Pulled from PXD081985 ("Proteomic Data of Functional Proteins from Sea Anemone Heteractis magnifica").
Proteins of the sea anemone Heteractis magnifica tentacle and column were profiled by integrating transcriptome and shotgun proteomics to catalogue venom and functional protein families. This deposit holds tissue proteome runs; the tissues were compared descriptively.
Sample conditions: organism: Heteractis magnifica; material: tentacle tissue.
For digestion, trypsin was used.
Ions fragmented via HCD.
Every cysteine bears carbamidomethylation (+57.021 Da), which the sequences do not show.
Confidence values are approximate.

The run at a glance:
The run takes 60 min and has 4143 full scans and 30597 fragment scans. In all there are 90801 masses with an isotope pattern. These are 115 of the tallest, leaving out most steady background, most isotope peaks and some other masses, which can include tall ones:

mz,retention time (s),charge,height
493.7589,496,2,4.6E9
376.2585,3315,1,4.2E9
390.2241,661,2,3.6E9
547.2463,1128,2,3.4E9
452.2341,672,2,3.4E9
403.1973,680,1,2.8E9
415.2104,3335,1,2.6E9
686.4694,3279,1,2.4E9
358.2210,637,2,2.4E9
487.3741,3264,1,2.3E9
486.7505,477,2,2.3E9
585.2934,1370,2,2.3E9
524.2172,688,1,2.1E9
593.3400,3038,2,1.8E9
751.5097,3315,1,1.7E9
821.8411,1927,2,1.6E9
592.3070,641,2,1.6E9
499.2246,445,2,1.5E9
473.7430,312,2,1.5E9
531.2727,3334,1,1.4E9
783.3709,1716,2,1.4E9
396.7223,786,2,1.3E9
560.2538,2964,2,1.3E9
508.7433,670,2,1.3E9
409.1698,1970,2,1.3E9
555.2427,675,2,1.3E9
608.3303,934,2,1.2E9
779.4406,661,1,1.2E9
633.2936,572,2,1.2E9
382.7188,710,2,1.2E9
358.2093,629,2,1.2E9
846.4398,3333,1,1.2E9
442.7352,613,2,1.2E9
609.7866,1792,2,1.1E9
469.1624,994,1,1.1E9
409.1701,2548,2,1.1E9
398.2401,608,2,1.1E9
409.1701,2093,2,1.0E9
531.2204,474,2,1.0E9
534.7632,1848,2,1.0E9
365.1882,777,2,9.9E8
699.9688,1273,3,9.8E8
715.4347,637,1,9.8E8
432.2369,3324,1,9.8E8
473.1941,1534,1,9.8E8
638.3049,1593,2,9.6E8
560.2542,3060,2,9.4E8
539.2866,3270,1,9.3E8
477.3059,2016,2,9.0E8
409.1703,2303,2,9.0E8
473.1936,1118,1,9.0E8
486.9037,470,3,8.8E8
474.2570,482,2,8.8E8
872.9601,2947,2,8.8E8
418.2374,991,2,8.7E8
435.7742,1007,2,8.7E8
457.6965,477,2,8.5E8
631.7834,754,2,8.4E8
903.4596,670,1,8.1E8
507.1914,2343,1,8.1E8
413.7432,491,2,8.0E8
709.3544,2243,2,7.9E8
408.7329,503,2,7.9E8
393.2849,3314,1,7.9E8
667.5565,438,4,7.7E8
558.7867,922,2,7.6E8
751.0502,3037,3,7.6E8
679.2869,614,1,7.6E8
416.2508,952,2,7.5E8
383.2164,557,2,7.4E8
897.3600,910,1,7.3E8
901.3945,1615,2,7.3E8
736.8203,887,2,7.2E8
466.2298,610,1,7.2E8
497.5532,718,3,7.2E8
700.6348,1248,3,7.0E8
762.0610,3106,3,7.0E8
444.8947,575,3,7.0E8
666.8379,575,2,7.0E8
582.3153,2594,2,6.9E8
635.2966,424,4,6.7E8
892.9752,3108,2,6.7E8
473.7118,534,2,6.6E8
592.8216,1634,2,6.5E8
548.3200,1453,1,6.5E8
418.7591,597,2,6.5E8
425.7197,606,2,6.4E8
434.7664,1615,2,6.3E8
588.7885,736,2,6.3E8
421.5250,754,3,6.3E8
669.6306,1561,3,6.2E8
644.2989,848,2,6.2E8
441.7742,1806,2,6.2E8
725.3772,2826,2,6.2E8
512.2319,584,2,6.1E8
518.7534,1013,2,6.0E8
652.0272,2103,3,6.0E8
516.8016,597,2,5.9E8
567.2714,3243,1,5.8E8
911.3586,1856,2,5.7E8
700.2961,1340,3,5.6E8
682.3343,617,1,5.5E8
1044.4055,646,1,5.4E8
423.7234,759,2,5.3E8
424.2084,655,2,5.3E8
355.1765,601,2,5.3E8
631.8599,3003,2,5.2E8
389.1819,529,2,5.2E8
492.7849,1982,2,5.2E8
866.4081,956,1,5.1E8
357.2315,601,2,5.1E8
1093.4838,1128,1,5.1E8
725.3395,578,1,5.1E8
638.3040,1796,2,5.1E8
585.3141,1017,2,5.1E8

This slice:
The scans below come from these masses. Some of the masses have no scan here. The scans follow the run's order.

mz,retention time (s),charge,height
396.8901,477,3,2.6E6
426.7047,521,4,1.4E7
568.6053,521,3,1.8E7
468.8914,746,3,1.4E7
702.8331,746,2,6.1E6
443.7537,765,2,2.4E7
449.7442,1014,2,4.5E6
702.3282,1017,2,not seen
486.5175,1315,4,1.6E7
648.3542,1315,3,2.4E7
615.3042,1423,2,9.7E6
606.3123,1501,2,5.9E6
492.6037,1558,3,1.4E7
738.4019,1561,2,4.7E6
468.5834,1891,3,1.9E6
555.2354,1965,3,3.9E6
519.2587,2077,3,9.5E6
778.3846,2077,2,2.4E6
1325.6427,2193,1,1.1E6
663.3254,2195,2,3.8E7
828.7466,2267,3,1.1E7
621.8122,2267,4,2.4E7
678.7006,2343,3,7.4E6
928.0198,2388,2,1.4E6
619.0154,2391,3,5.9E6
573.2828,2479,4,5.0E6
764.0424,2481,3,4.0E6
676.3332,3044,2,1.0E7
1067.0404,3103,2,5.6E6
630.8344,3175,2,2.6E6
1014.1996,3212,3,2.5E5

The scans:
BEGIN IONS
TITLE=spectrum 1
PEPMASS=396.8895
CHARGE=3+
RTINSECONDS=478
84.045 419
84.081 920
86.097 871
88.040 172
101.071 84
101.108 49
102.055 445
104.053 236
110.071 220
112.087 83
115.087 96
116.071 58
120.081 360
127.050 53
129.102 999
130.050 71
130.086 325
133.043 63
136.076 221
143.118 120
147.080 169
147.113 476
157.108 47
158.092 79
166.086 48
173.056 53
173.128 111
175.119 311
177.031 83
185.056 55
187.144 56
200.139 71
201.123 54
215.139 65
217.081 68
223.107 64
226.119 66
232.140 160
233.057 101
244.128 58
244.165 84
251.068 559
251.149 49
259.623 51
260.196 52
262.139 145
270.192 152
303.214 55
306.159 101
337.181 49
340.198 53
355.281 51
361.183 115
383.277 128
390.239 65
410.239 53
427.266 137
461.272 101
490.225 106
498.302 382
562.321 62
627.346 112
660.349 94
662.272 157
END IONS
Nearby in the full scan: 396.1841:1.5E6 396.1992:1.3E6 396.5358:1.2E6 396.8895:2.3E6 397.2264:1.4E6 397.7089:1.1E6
Ranked matches:
* RLLDETAKDK (confidence 0.99)
Fragment ions:
* 147.113 = y1
* 262.139 = y2
* 390.239 = y3
* 461.272 = y4
* 562.321 = y5
* 270.192 = b2
* 383.277 = b3
* 498.302 = b4
* 627.346 = b5
* 129.102 = y1-H2O
* 130.086 = y1-NH3
* 244.128 = y2-H2O
* 337.181 = y6-H2O^2
* 355.281 = a3
* 84.045 = immonium E-H2O
* 84.081 = immonium K-NH3
* 86.097 = immonium L/I
* 88.040 = immonium D
* 101.108 = immonium K
* 102.055 = immonium E
* 112.087 = immonium R-NH3

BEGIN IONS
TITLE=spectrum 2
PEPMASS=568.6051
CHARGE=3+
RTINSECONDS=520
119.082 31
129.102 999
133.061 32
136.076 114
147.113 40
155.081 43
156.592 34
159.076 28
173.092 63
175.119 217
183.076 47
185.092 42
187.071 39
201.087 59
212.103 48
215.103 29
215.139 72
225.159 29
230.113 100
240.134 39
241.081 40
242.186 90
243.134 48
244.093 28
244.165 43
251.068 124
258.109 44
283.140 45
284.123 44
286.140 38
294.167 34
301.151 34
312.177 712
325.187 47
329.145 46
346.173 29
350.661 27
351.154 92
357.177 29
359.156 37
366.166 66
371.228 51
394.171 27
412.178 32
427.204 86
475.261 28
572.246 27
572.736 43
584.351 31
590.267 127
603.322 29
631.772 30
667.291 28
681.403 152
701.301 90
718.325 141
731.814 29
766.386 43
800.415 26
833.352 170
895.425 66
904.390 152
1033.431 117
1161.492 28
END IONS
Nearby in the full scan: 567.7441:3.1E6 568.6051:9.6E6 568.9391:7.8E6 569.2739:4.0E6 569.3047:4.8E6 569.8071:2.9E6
Ranked matches:
* LKEATQEADQYDHR (confidence 0.99)
Fragment ions:
* 175.119 = y1
* 312.177 = y2
* 156.592 = y2^2
* 427.204 = y3
* 590.267 = y4
* 718.325 = y5
* 833.352 = y6
* 904.390 = y7
* 1033.431 = y8
* 1161.492 = y9
* 631.772 = y10^2
* 667.291 = y11^2
* 731.814 = y12^2
* 242.186 = b2
* 371.228 = b3
* 800.415 = b7
* 294.167 = y2-H2O
* 701.301 = y5-NH3
* 350.661 = y5-H2O^2
* 351.154 = y5-NH3^2
* 572.736 = y9-NH3^2
* 225.159 = b2-NH3
* 155.081 = AT-H2O internal
* 159.076 = AD-CO internal
* 173.092 = AT internal
* 183.076 = EA-H2O internal
* 187.071 = AD internal
* 201.087 = EA internal
* 212.103 = TQ-H2O internal
* 230.113 = TQ internal
* 244.093 = DQ internal
* 258.109 = QE internal
* 283.140 = ATQ-H2O internal
* 301.151 = ATQ internal
* 329.145 = QEA internal
* 359.156 = TQE internal
* 136.076 = immonium Y

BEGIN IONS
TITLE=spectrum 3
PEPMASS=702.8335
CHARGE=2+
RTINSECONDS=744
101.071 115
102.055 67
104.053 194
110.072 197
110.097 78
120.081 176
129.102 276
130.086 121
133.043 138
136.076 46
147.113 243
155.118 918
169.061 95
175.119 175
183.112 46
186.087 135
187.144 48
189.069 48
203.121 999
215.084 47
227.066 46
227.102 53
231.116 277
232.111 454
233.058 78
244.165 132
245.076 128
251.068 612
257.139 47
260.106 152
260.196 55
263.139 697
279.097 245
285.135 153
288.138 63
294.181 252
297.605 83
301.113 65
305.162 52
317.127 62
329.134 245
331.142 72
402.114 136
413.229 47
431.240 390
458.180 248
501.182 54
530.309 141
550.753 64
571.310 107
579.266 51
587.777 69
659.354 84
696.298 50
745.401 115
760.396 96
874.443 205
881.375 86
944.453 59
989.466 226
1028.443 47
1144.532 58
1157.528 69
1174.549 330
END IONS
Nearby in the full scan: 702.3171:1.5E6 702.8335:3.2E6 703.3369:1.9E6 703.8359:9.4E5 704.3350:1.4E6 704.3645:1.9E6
Ranked matches:
* VMGQDNTEVHFK (confidence 0.99)
Fragment ions:
* 147.113 = y1
* 294.181 = y2
* 431.240 = y3
* 530.309 = y4
* 659.354 = y5
* 760.396 = y6
* 874.443 = y7
* 989.466 = y8
* 1174.549 = y10
* 587.777 = y10^2
* 231.116 = b2
* 288.138 = b3
* 129.102 = y1-H2O
* 130.086 = y1-NH3
* 413.229 = y3-H2O
* 550.753 = y9-NH3^2
* 1157.528 = y10-NH3
* 579.266 = y10-NH3^2
* 203.121 = a2
* 301.113 = GQD internal
* 317.127 = MGQ internal
* 101.071 = immonium Q
* 102.055 = immonium E
* 104.053 = immonium M
* 110.072 = immonium H
* 120.081 = immonium F

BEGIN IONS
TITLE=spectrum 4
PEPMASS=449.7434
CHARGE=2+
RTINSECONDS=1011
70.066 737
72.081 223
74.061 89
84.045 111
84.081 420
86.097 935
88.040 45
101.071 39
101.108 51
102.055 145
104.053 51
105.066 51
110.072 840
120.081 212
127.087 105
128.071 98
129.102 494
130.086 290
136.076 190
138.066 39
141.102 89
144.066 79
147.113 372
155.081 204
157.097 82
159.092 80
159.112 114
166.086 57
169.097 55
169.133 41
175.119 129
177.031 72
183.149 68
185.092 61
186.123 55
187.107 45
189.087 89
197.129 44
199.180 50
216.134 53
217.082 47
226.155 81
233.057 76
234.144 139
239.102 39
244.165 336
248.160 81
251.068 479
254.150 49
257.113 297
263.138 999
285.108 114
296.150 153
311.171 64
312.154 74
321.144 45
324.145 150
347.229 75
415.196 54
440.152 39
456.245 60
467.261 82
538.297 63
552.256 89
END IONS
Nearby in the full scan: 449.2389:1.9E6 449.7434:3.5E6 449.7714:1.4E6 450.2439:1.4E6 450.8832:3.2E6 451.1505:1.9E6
Ranked matches:
* HWLDLSK (confidence 0.70)
* HWDILSK (confidence 0.10)
Fragment ions for the first candidate:
* 147.113 = y1
* 234.144 = y2
* 347.229 = y3
* 324.145 = b2
* 552.256 = b4
* 129.102 = y1-H2O
* 130.086 = y1-NH3
* 216.134 = y2-H2O
* 296.150 = a2
* 415.196 = WLD internal
* 84.081 = immonium K-NH3
* 86.097 = immonium L/I
* 88.040 = immonium D
* 101.108 = immonium K
* 110.072 = immonium H
* 159.092 = immonium W

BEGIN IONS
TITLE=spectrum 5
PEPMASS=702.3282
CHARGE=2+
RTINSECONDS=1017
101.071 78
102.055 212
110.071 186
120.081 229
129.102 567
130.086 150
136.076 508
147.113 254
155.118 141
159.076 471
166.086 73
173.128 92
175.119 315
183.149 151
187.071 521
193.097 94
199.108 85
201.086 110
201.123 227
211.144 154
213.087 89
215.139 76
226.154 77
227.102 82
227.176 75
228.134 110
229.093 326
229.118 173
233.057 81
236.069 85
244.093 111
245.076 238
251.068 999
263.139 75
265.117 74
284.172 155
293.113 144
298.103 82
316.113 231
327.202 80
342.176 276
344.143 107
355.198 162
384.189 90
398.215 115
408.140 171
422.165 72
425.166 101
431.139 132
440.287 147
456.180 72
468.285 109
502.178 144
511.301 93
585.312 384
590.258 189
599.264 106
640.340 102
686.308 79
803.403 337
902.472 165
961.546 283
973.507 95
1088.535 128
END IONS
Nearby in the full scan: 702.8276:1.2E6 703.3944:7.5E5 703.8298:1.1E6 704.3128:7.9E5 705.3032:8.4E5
Ranked matches:
* DAEDAVYELNHK (confidence 0.99)
Fragment ions:
* 147.113 = y1
* 284.172 = y2
* 398.215 = y3
* 511.301 = y4
* 640.340 = y5
* 803.403 = y6
* 902.472 = y7
* 973.507 = y8
* 1088.535 = y9
* 187.071 = b2
* 316.113 = b3
* 431.139 = b4
* 502.178 = b5
* 129.102 = y1-H2O
* 130.086 = y1-NH3
* 298.103 = b3-H2O
* 159.076 = a2
* 102.055 = immonium E
* 110.071 = immonium H
* 136.076 = immonium Y

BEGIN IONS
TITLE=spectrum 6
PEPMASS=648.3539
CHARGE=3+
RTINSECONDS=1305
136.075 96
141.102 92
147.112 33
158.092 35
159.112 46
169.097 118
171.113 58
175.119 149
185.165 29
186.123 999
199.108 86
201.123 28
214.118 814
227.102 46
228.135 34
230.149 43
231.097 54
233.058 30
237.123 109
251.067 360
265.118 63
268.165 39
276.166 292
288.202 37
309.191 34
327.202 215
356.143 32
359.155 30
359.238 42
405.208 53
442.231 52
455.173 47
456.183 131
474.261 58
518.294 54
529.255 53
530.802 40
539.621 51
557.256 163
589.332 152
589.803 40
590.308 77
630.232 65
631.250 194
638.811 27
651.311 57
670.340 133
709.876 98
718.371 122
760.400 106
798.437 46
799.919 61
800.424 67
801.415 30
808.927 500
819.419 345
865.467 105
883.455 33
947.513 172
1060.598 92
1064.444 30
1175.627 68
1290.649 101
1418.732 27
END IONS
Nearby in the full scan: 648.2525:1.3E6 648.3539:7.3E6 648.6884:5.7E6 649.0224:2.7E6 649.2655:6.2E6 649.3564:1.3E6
Ranked matches:
* NVIPSK(me)DDIKTEAVE(me)TR (confidence 0.45)
* NVIPSKD(me)DIKTEAVE(me)TR (confidence 0.10)
Fragment ions for the first candidate:
* 175.119 = y1
* 276.166 = y2
* 518.294 = y4
* 589.332 = y5
* 718.371 = y6
* 819.419 = y7
* 947.513 = y8
* 474.261 = y8^2
* 1060.598 = y9
* 530.802 = y9^2
* 1175.627 = y10
* 1290.649 = y11
* 760.400 = y13^2
* 808.927 = y14^2
* 539.621 = y14^3
* 865.467 = y15^2
* 214.118 = b2
* 327.202 = b3
* 883.455 = b8
* 442.231 = b8^2
* 158.092 = y1-NH3
* 801.415 = y7-H2O
* 799.919 = y14-H2O^2
* 309.191 = b3-H2O
* 186.123 = a2
* 171.113 = AV internal
* 230.149 = SK(me) internal
* 231.097 = TE internal
* 557.256 = PSK(me)DD internal
* 670.340 = PSK(me)DDI internal
* 800.424 = y14-H2O^2+i

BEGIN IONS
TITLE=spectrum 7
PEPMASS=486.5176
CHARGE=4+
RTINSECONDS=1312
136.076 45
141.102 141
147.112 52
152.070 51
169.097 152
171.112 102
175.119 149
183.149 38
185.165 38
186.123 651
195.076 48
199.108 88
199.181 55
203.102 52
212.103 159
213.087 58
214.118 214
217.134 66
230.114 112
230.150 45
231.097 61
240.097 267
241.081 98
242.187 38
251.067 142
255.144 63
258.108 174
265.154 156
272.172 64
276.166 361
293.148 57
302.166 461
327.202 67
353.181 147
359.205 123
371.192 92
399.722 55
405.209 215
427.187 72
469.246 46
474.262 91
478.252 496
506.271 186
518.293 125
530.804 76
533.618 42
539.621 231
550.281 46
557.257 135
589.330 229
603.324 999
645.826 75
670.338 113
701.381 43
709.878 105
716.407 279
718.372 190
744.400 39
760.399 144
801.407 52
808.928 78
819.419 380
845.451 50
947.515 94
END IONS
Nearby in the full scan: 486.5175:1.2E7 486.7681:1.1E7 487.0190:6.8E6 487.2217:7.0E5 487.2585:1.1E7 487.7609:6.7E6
Ranked matches:
* NVIPSK(me)DDIKTEAVE(me)TR (confidence 0.35)
* NVIPSKD(me)DIKTEAVE(me)TR (confidence 0.25)
* NVIPSKDD(me)IKTEAVE(me)TR (confidence 0.25)
Fragment ions for the first candidate:
* 175.119 = y1
* 276.166 = y2
* 518.293 = y4
* 589.330 = y5
* 718.372 = y6
* 819.419 = y7
* 947.515 = y8
* 474.262 = y8^2
* 530.804 = y9^2
* 645.826 = y11^2
* 760.399 = y13^2
* 808.928 = y14^2
* 539.621 = y14^3
* 214.118 = b2
* 327.202 = b3
* 801.407 = y7-H2O
* 186.123 = a2
* 557.257 = PSK(me)DD internal
* 670.338 = PSK(me)DDI internal

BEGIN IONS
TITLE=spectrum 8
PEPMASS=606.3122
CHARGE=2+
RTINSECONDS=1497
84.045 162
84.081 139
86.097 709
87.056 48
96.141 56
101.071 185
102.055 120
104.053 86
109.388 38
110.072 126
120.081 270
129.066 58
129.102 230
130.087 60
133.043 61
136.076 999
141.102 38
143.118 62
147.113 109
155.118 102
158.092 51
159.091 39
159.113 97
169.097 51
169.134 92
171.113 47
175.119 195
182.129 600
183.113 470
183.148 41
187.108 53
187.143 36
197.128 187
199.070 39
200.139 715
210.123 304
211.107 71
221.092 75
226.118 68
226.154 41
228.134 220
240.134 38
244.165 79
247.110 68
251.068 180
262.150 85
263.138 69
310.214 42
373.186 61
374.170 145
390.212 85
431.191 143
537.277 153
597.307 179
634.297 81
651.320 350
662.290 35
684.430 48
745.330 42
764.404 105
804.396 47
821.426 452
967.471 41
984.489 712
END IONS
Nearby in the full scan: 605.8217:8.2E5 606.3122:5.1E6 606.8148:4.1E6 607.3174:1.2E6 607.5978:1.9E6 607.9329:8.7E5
Ranked matches:
* QVYGLNFQSR (confidence 0.99)
Fragment ions:
* 175.119 = y1
* 262.150 = y2
* 390.212 = y3
* 537.277 = y4
* 651.320 = y5
* 764.404 = y6
* 821.426 = y7
* 984.489 = y8
* 228.134 = b2
* 158.092 = y1-NH3
* 634.297 = y5-NH3
* 967.471 = y8-NH3
* 210.123 = b2-H2O
* 211.107 = b2-NH3
* 373.186 = b3-H2O
* 374.170 = b3-NH3
* 431.191 = b4-NH3
* 804.396 = b7-H2O
* 101.071 = a1
* 200.139 = a2
* 597.307 = p-H2O^2
* 143.118 = GL-CO internal
* 171.113 = GL internal
* 221.092 = YG internal
* 263.138 = VY internal
* 84.045 = immonium Q-NH3
* 86.097 = immonium L/I
* 87.056 = immonium N
* 120.081 = immonium F
* 136.076 = immonium Y

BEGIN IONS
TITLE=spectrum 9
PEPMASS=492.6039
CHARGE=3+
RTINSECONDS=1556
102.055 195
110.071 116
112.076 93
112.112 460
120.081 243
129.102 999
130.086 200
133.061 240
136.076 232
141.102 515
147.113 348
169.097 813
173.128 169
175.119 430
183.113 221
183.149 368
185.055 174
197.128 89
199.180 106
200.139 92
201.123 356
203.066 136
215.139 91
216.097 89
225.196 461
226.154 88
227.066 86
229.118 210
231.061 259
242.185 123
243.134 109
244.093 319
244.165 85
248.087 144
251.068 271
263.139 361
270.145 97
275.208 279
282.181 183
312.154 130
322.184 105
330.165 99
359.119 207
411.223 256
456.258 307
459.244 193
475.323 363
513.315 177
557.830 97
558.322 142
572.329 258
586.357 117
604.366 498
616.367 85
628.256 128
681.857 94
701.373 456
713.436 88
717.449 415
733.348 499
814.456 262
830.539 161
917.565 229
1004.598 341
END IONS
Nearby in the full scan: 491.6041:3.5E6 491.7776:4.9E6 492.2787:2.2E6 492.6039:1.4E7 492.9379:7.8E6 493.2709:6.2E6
Ranked matches:
* IDDQSSLIESLKK (confidence 0.99)
Fragment ions:
* 147.113 = y1
* 275.208 = y2
* 475.323 = y4
* 604.366 = y5
* 717.449 = y6
* 830.539 = y7
* 917.565 = y8
* 1004.598 = y9
* 681.857 = y12^2
* 229.118 = b2
* 129.102 = y1-H2O
* 130.086 = y1-NH3
* 586.357 = y5-H2O
* 557.830 = y10-H2O^2
* 558.322 = y10-NH3^2
* 628.256 = b6-H2O
* 201.123 = a2
* 312.154 = IES-H2O internal
* 330.165 = IES internal
* 359.119 = DDQ internal
* 102.055 = immonium E

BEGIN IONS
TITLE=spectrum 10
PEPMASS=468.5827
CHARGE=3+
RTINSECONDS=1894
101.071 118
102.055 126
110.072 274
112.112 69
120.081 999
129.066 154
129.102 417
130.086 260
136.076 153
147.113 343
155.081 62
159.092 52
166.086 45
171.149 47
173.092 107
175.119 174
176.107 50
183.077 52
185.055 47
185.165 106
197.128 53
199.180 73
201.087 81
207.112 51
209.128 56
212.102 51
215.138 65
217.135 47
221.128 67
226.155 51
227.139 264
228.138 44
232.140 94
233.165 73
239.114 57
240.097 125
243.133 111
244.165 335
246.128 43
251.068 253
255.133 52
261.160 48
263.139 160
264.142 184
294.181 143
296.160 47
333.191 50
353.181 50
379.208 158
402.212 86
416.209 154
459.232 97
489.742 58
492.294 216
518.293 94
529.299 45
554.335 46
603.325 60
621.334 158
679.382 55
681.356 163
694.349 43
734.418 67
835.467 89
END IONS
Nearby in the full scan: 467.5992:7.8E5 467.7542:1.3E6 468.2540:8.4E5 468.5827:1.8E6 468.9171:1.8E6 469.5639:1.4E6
Ranked matches:
* EQLVQDHFLFK (confidence 0.80)
Fragment ions:
* 147.113 = y1
* 294.181 = y2
* 554.335 = y4
* 129.102 = y1-H2O
* 130.086 = y1-NH3
* 459.232 = y7-NH3^2
* 240.097 = b2-H2O
* 353.181 = b3-H2O
* 102.055 = a1
* 101.071 = immonium Q
* 110.072 = immonium H
* 120.081 = immonium F

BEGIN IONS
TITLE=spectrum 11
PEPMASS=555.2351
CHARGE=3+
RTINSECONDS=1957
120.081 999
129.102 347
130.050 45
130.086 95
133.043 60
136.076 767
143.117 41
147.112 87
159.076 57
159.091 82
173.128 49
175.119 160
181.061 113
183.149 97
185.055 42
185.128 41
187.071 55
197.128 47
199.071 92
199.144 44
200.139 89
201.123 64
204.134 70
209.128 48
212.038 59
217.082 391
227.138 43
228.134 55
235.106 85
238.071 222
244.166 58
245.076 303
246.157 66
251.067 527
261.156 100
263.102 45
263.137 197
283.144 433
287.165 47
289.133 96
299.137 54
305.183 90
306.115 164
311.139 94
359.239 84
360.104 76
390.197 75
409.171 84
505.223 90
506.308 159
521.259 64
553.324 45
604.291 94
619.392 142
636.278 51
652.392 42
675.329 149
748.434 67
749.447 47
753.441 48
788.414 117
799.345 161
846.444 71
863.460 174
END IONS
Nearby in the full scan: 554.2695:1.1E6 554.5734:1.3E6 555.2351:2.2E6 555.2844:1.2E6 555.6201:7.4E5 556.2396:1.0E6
Ranked matches: no confident match

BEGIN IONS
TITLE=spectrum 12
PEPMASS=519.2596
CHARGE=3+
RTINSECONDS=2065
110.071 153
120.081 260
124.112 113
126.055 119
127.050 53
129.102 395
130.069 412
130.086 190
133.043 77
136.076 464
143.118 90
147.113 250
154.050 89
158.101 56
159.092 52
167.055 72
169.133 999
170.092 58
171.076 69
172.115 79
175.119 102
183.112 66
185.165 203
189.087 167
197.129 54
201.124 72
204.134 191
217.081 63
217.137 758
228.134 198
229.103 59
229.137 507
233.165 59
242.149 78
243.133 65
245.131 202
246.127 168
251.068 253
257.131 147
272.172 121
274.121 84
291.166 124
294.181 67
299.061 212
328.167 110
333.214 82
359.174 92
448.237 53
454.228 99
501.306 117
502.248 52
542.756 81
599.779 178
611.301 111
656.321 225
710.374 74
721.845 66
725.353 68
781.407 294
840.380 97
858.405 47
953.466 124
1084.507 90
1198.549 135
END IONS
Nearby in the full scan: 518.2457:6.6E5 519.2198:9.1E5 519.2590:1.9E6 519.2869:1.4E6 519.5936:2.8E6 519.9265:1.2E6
Ranked matches:
* LMINMLDRDYSGK (confidence 0.99)
Fragment ions:
* 147.113 = y1
* 204.134 = y2
* 291.166 = y3
* 454.228 = y4
* 725.353 = y6
* 840.380 = y7
* 953.466 = y8
* 1084.507 = y9
* 542.756 = y9^2
* 1198.549 = y10
* 599.779 = y10^2
* 656.321 = y11^2
* 721.845 = y12^2
* 245.131 = b2
* 129.102 = y1-H2O
* 130.086 = y1-NH3
* 217.137 = a2
* 359.174 = MIN internal
* 136.076 = immonium Y

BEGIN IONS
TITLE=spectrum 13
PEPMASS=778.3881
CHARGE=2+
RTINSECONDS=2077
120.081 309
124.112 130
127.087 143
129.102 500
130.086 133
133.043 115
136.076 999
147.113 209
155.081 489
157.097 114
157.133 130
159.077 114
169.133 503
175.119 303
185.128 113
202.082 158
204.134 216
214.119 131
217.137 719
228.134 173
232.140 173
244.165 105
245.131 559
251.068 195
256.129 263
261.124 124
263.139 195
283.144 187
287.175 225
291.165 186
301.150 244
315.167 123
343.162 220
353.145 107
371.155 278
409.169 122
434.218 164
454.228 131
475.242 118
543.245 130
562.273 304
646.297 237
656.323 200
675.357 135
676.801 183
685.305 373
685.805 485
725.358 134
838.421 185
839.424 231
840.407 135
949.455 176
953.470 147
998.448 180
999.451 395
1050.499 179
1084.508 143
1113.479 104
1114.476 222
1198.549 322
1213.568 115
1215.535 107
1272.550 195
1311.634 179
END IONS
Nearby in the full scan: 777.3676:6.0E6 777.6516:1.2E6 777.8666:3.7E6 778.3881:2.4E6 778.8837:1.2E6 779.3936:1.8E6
The same neutral mass as scan 12, at another charge and at about the same time. Recurring here: scan 12's y2, y3, y4, y6, y8, y9, y10 and y11^2.
Ranked matches:
* LMINMLDRDYSGK (confidence 0.99)
Fragment ions:
* 147.113 = y1
* 204.134 = y2
* 291.165 = y3
* 454.228 = y4
* 725.358 = y6
* 953.470 = y8
* 1084.508 = y9
* 1198.549 = y10
* 1311.634 = y11
* 656.323 = y11^2
* 245.131 = b2
* 129.102 = y1-H2O
* 130.086 = y1-NH3
* 217.137 = a2
* 136.076 = immonium Y

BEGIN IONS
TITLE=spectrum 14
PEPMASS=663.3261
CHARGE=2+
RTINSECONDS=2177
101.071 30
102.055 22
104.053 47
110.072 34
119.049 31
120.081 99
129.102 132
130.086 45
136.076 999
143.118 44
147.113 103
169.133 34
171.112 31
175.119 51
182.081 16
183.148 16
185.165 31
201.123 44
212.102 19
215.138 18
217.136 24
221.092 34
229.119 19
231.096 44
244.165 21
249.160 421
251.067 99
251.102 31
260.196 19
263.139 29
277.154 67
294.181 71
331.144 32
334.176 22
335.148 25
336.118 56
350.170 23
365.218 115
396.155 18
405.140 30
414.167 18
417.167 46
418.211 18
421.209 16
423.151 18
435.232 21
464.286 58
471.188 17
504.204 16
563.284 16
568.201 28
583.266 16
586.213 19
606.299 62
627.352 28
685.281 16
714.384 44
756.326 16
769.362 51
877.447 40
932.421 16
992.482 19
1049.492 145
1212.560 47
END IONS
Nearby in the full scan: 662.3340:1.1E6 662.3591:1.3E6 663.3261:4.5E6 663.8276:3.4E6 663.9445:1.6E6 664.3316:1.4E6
Ranked matches:
* IYGDYSYVAFK (confidence 0.99)
Fragment ions:
* 147.113 = y1
* 294.181 = y2
* 365.218 = y3
* 464.286 = y4
* 627.352 = y5
* 714.384 = y6
* 877.447 = y7
* 992.482 = y8
* 1049.492 = y9
* 1212.560 = y10
* 277.154 = b2
* 334.176 = b3
* 129.102 = y1-H2O
* 130.086 = y1-NH3
* 249.160 = a2
* 143.118 = VA-CO internal
* 171.112 = VA internal
* 221.092 = YG internal
* 251.102 = YS internal
* 263.139 = YV internal
* 336.118 = YGD internal
* 350.170 = SYV internal
* 396.155 = YSY-H2O internal
* 414.167 = YSY internal
* 421.209 = SYVA internal
* 423.151 = GDYS internal
* 120.081 = immonium F
* 136.076 = immonium Y

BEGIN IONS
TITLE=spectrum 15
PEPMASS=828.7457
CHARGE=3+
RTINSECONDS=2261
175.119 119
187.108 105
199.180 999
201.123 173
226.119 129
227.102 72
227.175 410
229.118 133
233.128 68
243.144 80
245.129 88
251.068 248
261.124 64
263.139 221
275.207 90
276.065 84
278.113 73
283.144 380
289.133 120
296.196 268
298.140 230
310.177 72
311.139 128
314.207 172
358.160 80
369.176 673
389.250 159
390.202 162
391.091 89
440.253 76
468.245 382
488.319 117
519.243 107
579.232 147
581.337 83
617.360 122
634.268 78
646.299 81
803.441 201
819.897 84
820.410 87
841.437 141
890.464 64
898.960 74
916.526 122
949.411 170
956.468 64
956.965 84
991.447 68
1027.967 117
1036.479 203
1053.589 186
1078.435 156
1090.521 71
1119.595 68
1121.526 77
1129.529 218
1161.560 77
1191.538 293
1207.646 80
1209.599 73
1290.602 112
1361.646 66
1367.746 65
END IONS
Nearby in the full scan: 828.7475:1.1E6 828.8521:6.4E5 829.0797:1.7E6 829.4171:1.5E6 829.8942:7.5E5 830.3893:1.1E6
Ranked matches:
* IISVCDDGEQNSIHLWEVNKK (confidence 0.99)
Fragment ions:
* 275.207 = y2
* 389.250 = y3
* 488.319 = y4
* 617.360 = y5
* 803.441 = y6
* 916.526 = y7
* 1053.589 = y8
* 1367.746 = y11
* 841.437 = y14^2
* 956.468 = y16^2
* 1036.479 = y17^2
* 1129.529 = y19^2
* 227.175 = b2
* 314.207 = b3
* 1027.967 = y17-NH3^2
* 296.196 = b3-H2O
* 199.180 = a2
* 391.091 = CDD internal
* 956.965 = y16^2+i

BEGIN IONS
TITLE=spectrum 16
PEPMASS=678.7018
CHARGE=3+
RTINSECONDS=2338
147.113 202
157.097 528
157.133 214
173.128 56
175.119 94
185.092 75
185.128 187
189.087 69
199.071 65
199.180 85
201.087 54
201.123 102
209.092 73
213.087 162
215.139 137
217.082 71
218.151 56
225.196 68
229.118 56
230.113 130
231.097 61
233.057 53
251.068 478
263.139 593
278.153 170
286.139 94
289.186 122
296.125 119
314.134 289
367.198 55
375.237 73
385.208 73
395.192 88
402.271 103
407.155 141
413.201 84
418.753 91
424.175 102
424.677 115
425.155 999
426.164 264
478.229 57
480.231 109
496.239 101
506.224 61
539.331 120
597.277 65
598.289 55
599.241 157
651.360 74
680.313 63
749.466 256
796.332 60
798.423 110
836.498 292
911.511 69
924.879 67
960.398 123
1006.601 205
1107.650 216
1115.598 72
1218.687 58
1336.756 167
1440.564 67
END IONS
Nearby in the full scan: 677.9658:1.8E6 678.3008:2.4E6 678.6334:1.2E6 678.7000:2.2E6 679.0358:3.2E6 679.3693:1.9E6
Ranked matches:
* GVEPDTVTQTGISPLHLAAK (confidence 0.99)
Fragment ions:
* 147.113 = y1
* 218.151 = y2
* 289.186 = y3
* 402.271 = y4
* 539.331 = y5
* 749.466 = y7
* 375.237 = y7^2
* 836.498 = y8
* 418.753 = y8^2
* 1006.601 = y10
* 1107.650 = y11
* 1336.756 = y13
* 157.097 = b2
* 286.139 = b3
* 201.123 = y2-NH3
* 1218.687 = y12-NH3
* 296.125 = PDT-H2O internal
* 314.134 = PDT internal
* 413.201 = PDTV internal

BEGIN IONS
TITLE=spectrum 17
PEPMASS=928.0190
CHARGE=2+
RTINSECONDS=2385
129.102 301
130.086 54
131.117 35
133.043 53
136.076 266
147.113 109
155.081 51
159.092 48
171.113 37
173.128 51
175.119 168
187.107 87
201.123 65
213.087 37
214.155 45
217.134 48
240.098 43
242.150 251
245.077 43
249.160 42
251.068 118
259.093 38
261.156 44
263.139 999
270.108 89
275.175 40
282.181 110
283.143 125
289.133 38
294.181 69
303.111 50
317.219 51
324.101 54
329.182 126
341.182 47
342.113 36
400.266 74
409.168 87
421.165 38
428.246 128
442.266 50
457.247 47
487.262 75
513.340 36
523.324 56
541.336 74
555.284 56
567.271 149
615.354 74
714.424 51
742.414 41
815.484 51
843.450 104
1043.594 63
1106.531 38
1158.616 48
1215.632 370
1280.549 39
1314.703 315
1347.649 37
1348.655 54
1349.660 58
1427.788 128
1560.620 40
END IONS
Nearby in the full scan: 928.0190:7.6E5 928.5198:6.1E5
Ranked matches:
* VSIQIVGDDLTVTNPKR (confidence 0.99)
Fragment ions:
* 175.119 = y1
* 400.266 = y3
* 615.354 = y5
* 714.424 = y6
* 815.484 = y7
* 1043.594 = y9
* 1158.616 = y10
* 1215.632 = y11
* 1314.703 = y12
* 1427.788 = y13
* 187.107 = b2
* 428.246 = b4
* 541.336 = b5
* 282.181 = b3-H2O
* 523.324 = b5-H2O
* 513.340 = a5
* 329.182 = SIQ internal
* 442.266 = SIQI internal

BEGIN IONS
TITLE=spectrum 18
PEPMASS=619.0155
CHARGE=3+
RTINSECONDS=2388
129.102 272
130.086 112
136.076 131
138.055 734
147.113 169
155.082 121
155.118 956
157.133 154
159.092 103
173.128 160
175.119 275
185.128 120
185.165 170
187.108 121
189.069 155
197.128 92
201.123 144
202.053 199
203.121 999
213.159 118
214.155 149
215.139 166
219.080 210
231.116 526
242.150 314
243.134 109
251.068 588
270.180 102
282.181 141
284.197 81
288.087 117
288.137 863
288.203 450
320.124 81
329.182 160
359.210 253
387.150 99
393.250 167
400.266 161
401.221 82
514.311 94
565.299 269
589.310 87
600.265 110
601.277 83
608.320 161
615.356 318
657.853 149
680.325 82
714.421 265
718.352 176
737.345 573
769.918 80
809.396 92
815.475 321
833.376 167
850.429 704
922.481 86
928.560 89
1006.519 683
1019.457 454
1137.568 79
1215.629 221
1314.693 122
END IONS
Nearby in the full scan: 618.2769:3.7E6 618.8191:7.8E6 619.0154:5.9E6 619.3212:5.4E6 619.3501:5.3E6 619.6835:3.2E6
The same neutral mass as scan 17, at another charge and at about the same time. Shared peaks include scan 17's b2, y1, y3, y5, y6, y7, y11 and y12.
Ranked matches:
* VSIQIVGDDLTVTNPKR (confidence 0.99)
Fragment ions:
* 175.119 = y1
* 400.266 = y3
* 514.311 = y4
* 615.356 = y5
* 714.421 = y6
* 815.475 = y7
* 928.560 = y8
* 1215.629 = y11
* 608.320 = y11^2
* 1314.693 = y12
* 657.853 = y12^2
* 187.108 = b2
* 769.918 = y14-NH3^2
* 282.181 = b3-H2O

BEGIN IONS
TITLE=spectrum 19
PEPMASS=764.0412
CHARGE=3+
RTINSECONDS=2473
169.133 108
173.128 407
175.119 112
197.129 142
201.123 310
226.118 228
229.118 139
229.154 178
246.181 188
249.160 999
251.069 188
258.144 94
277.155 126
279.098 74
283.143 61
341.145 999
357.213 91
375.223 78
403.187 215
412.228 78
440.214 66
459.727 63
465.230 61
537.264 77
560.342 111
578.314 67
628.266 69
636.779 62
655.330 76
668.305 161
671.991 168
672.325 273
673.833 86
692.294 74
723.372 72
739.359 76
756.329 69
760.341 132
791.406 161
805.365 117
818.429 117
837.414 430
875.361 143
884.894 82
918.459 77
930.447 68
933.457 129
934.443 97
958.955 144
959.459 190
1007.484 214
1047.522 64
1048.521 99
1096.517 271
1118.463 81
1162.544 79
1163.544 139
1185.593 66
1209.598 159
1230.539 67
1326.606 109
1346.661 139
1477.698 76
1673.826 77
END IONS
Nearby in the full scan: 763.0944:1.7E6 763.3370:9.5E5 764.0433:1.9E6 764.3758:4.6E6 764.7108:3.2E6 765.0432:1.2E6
Ranked matches:
* YIPGADPVMHLYDEEGKEVK (confidence 0.99)
Fragment ions:
* 246.181 = y2
* 375.223 = y3
* 560.342 = y5
* 818.429 = y7
* 933.457 = y8
* 1096.517 = y9
* 1209.598 = y10
* 1346.661 = y11
* 673.833 = y11^2
* 1477.698 = y12
* 739.359 = y12^2
* 1673.826 = y14
* 837.414 = y14^2
* 930.447 = y16^2
* 958.955 = y17^2
* 1007.484 = y18^2
* 671.991 = y18^3
* 277.155 = b2
* 229.154 = y2-NH3
* 357.213 = y3-H2O
* 249.160 = a2
* 226.118 = PGA internal
* 341.145 = PGAD internal
* 465.230 = PVMH internal
* 537.264 = PGADPV internal
* 578.314 = PVMHL internal
* 672.325 = y18^3+i
* 959.459 = y17^2+i

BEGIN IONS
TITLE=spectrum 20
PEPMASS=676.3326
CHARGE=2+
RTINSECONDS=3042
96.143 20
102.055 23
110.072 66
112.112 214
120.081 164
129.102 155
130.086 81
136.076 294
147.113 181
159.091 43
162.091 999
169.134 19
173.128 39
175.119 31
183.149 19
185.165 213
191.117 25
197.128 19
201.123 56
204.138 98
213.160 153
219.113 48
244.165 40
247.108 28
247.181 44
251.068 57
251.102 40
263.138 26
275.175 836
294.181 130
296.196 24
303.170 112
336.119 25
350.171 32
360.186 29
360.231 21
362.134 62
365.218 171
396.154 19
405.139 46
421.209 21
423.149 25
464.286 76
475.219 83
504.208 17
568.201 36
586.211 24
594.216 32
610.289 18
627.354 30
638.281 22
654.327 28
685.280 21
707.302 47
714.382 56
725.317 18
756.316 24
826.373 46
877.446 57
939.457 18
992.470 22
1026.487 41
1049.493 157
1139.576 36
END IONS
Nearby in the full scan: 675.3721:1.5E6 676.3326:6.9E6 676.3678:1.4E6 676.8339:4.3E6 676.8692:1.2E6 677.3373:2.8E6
Compared with scan 14, this peptide measures about 26.01 Da heavier. Shared peaks include that scan's y2, y3, y4, y5, y6, y7, y8 and y9. Moved by the same mass: that scan's b2 to 303.170.
Ranked matches:
* (+26)-IYGDYSYVAFK (confidence 0.90)
Fragment ions:
* 147.113 = y1
* 294.181 = y2
* 365.218 = y3
* 464.286 = y4
* 627.354 = y5
* 714.382 = y6
* 877.446 = y7
* 992.470 = y8
* 1049.493 = y9
* 303.170 = b2
* 475.219 = b4
* 638.281 = b5
* 725.317 = b6
* 129.102 = y1-H2O
* 130.086 = y1-NH3
* 707.302 = b6-H2O
* 112.112 = a1
* 275.175 = a2
* 610.289 = a5
* 191.117 = AF-CO internal
* 219.113 = AF internal
* 251.102 = YS internal
* 263.138 = YV internal
* 336.119 = YGD internal
* 350.171 = SYV internal
* 421.209 = SYVA internal
* 423.149 = GDYS internal
* 120.081 = immonium F
* 136.076 = immonium Y

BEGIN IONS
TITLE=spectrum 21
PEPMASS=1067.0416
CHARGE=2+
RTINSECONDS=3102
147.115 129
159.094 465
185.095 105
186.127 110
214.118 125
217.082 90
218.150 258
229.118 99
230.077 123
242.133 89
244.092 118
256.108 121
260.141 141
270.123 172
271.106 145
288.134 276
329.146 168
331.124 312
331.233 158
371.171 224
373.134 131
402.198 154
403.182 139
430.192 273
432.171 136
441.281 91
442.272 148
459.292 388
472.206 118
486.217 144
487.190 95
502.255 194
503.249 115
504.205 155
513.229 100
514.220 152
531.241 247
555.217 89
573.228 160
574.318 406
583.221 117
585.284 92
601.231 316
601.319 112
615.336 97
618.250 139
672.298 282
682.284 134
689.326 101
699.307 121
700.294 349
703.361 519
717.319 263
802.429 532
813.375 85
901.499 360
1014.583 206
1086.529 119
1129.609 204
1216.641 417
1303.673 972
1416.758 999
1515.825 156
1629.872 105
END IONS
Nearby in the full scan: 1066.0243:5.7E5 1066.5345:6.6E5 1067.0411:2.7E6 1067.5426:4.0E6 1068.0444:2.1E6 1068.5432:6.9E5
Ranked matches:
* WTTDNVLSSDIVVEDQIAK (confidence 0.99)
Fragment ions:
* 147.115 = y1
* 218.150 = y2
* 331.233 = y3
* 459.292 = y4
* 574.318 = y5
* 703.361 = y6
* 802.429 = y7
* 901.499 = y8
* 1014.583 = y9
* 1129.609 = y10
* 1216.641 = y11
* 1303.673 = y12
* 1416.758 = y13
* 1515.825 = y14
* 1629.872 = y15
* 288.134 = b2
* 504.205 = b4
* 618.250 = b5
* 717.319 = b6
* 441.281 = y4-H2O
* 270.123 = b2-H2O
* 371.171 = b3-H2O
* 601.231 = b5-NH3
* 699.307 = b6-H2O
* 700.294 = b6-NH3
* 813.375 = b7-NH3
* 260.141 = a2
* 689.326 = a6
* 214.118 = NV internal
* 217.082 = TD internal
* 229.118 = DI internal
* 230.077 = DN internal
* 244.092 = DQ internal
* 329.146 = DNV internal
* 331.124 = TDN internal
* 373.134 = EDQ internal
* 403.182 = LSSD internal
* 430.192 = TDNV internal
* 432.171 = TTDN internal
* 472.206 = VEDQ internal
* 486.217 = EDQI internal
* 159.094 = immonium W

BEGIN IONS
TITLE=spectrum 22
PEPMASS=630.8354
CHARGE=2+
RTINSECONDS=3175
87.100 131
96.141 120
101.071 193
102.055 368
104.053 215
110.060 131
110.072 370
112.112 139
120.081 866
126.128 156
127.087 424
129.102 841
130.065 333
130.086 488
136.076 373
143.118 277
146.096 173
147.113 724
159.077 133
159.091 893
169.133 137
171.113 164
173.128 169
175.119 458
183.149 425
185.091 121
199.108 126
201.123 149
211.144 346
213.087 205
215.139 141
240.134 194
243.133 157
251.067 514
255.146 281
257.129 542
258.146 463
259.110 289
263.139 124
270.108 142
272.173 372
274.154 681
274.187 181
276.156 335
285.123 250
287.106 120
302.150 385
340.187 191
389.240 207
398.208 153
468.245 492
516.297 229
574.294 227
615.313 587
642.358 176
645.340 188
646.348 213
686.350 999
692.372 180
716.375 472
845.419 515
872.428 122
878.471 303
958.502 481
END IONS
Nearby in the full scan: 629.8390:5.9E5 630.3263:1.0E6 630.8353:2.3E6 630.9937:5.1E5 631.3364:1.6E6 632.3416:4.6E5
Ranked matches:
* (+26)-IAEQFAWLEK (confidence 0.90)
Fragment ions:
* 147.113 = y1
* 276.156 = y2
* 389.240 = y3
* 211.144 = b2
* 340.187 = b3
* 468.245 = b4
* 615.313 = b5
* 686.350 = b6
* 872.428 = b7
* 129.102 = y1-H2O
* 130.086 = y1-NH3
* 258.146 = y2-H2O
* 112.112 = a1
* 183.149 = a2
* 101.071 = immonium Q
* 102.055 = immonium E
* 120.081 = immonium F
* 159.091 = immonium W

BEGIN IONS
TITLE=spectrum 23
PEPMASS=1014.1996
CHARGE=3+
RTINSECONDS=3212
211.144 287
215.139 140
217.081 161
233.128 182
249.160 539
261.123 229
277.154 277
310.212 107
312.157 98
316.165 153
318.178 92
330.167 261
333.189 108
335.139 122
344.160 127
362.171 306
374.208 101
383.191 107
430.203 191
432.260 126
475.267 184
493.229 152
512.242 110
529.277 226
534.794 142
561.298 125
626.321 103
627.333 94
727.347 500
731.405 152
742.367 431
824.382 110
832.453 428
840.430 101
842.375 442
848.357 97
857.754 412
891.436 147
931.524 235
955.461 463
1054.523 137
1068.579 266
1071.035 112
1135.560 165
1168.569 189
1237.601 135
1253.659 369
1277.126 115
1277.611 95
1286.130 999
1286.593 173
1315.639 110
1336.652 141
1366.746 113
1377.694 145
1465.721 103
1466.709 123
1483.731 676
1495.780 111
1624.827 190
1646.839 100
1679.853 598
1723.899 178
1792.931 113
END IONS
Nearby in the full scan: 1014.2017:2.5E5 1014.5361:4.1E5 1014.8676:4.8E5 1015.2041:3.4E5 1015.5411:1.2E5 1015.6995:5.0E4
Ranked matches:
* YISELAGNSTVILPVPAFNVIN(deam)GGSHAGNK (confidence 0.90)
Fragment ions:
* 318.178 = y3
* 727.347 = y8
* 842.375 = y9
* 955.461 = y10
* 1054.523 = y11
* 1168.569 = y12
* 1315.639 = y13
* 1483.731 = y15
* 742.367 = y15^2
* 1679.853 = y17
* 840.430 = y17^2
* 1792.931 = y18
* 277.154 = b2
* 493.229 = b4
* 1135.560 = b11
* 1465.721 = y15-H2O
* 1466.709 = y15-NH3
* 249.160 = a2
* 310.212 = LPV internal
* 312.157 = ISE-H2O internal
* 316.165 = PAF internal
* 330.167 = ISE internal
* 529.277 = PAFNV internal

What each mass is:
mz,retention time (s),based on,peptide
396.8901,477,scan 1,RLLDETAKDK
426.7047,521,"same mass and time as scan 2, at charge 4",LKEATQEADQYDHR
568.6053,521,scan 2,LKEATQEADQYDHR
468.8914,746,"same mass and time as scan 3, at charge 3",VMGQDNTEVHFK
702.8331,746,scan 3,VMGQDNTEVHFK
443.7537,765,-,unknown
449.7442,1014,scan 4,HWLDLSK (uncertain)
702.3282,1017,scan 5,DAEDAVYELNHK
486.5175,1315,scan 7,NVIPSK(me)DDIKTEAVE(me)TR (site uncertain)
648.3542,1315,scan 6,NVIPSK(me)DDIKTEAVE(me)TR (only a guess)
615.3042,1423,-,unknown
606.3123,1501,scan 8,QVYGLNFQSR
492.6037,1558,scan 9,IDDQSSLIESLKK
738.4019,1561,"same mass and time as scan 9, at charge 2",IDDQSSLIESLKK
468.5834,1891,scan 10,EQLVQDHFLFK (uncertain)
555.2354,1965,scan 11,unknown
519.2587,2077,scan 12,LMINMLDRDYSGK
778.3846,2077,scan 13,LMINMLDRDYSGK
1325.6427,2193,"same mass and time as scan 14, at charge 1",IYGDYSYVAFK
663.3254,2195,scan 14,IYGDYSYVAFK
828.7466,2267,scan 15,IISVCDDGEQNSIHLWEVNKK
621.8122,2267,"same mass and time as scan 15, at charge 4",IISVCDDGEQNSIHLWEVNKK
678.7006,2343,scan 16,GVEPDTVTQTGISPLHLAAK
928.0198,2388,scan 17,VSIQIVGDDLTVTNPKR
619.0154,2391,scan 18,VSIQIVGDDLTVTNPKR
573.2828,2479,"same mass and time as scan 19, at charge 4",YIPGADPVMHLYDEEGKEVK
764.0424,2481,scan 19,YIPGADPVMHLYDEEGKEVK
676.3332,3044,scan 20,(+26)-IYGDYSYVAFK
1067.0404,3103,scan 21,WTTDNVLSSDIVVEDQIAK
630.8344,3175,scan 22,(+26)-IAEQFAWLEK
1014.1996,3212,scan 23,YISELAGNSTVILPVPAFNVIN(deam)GGSHAGNK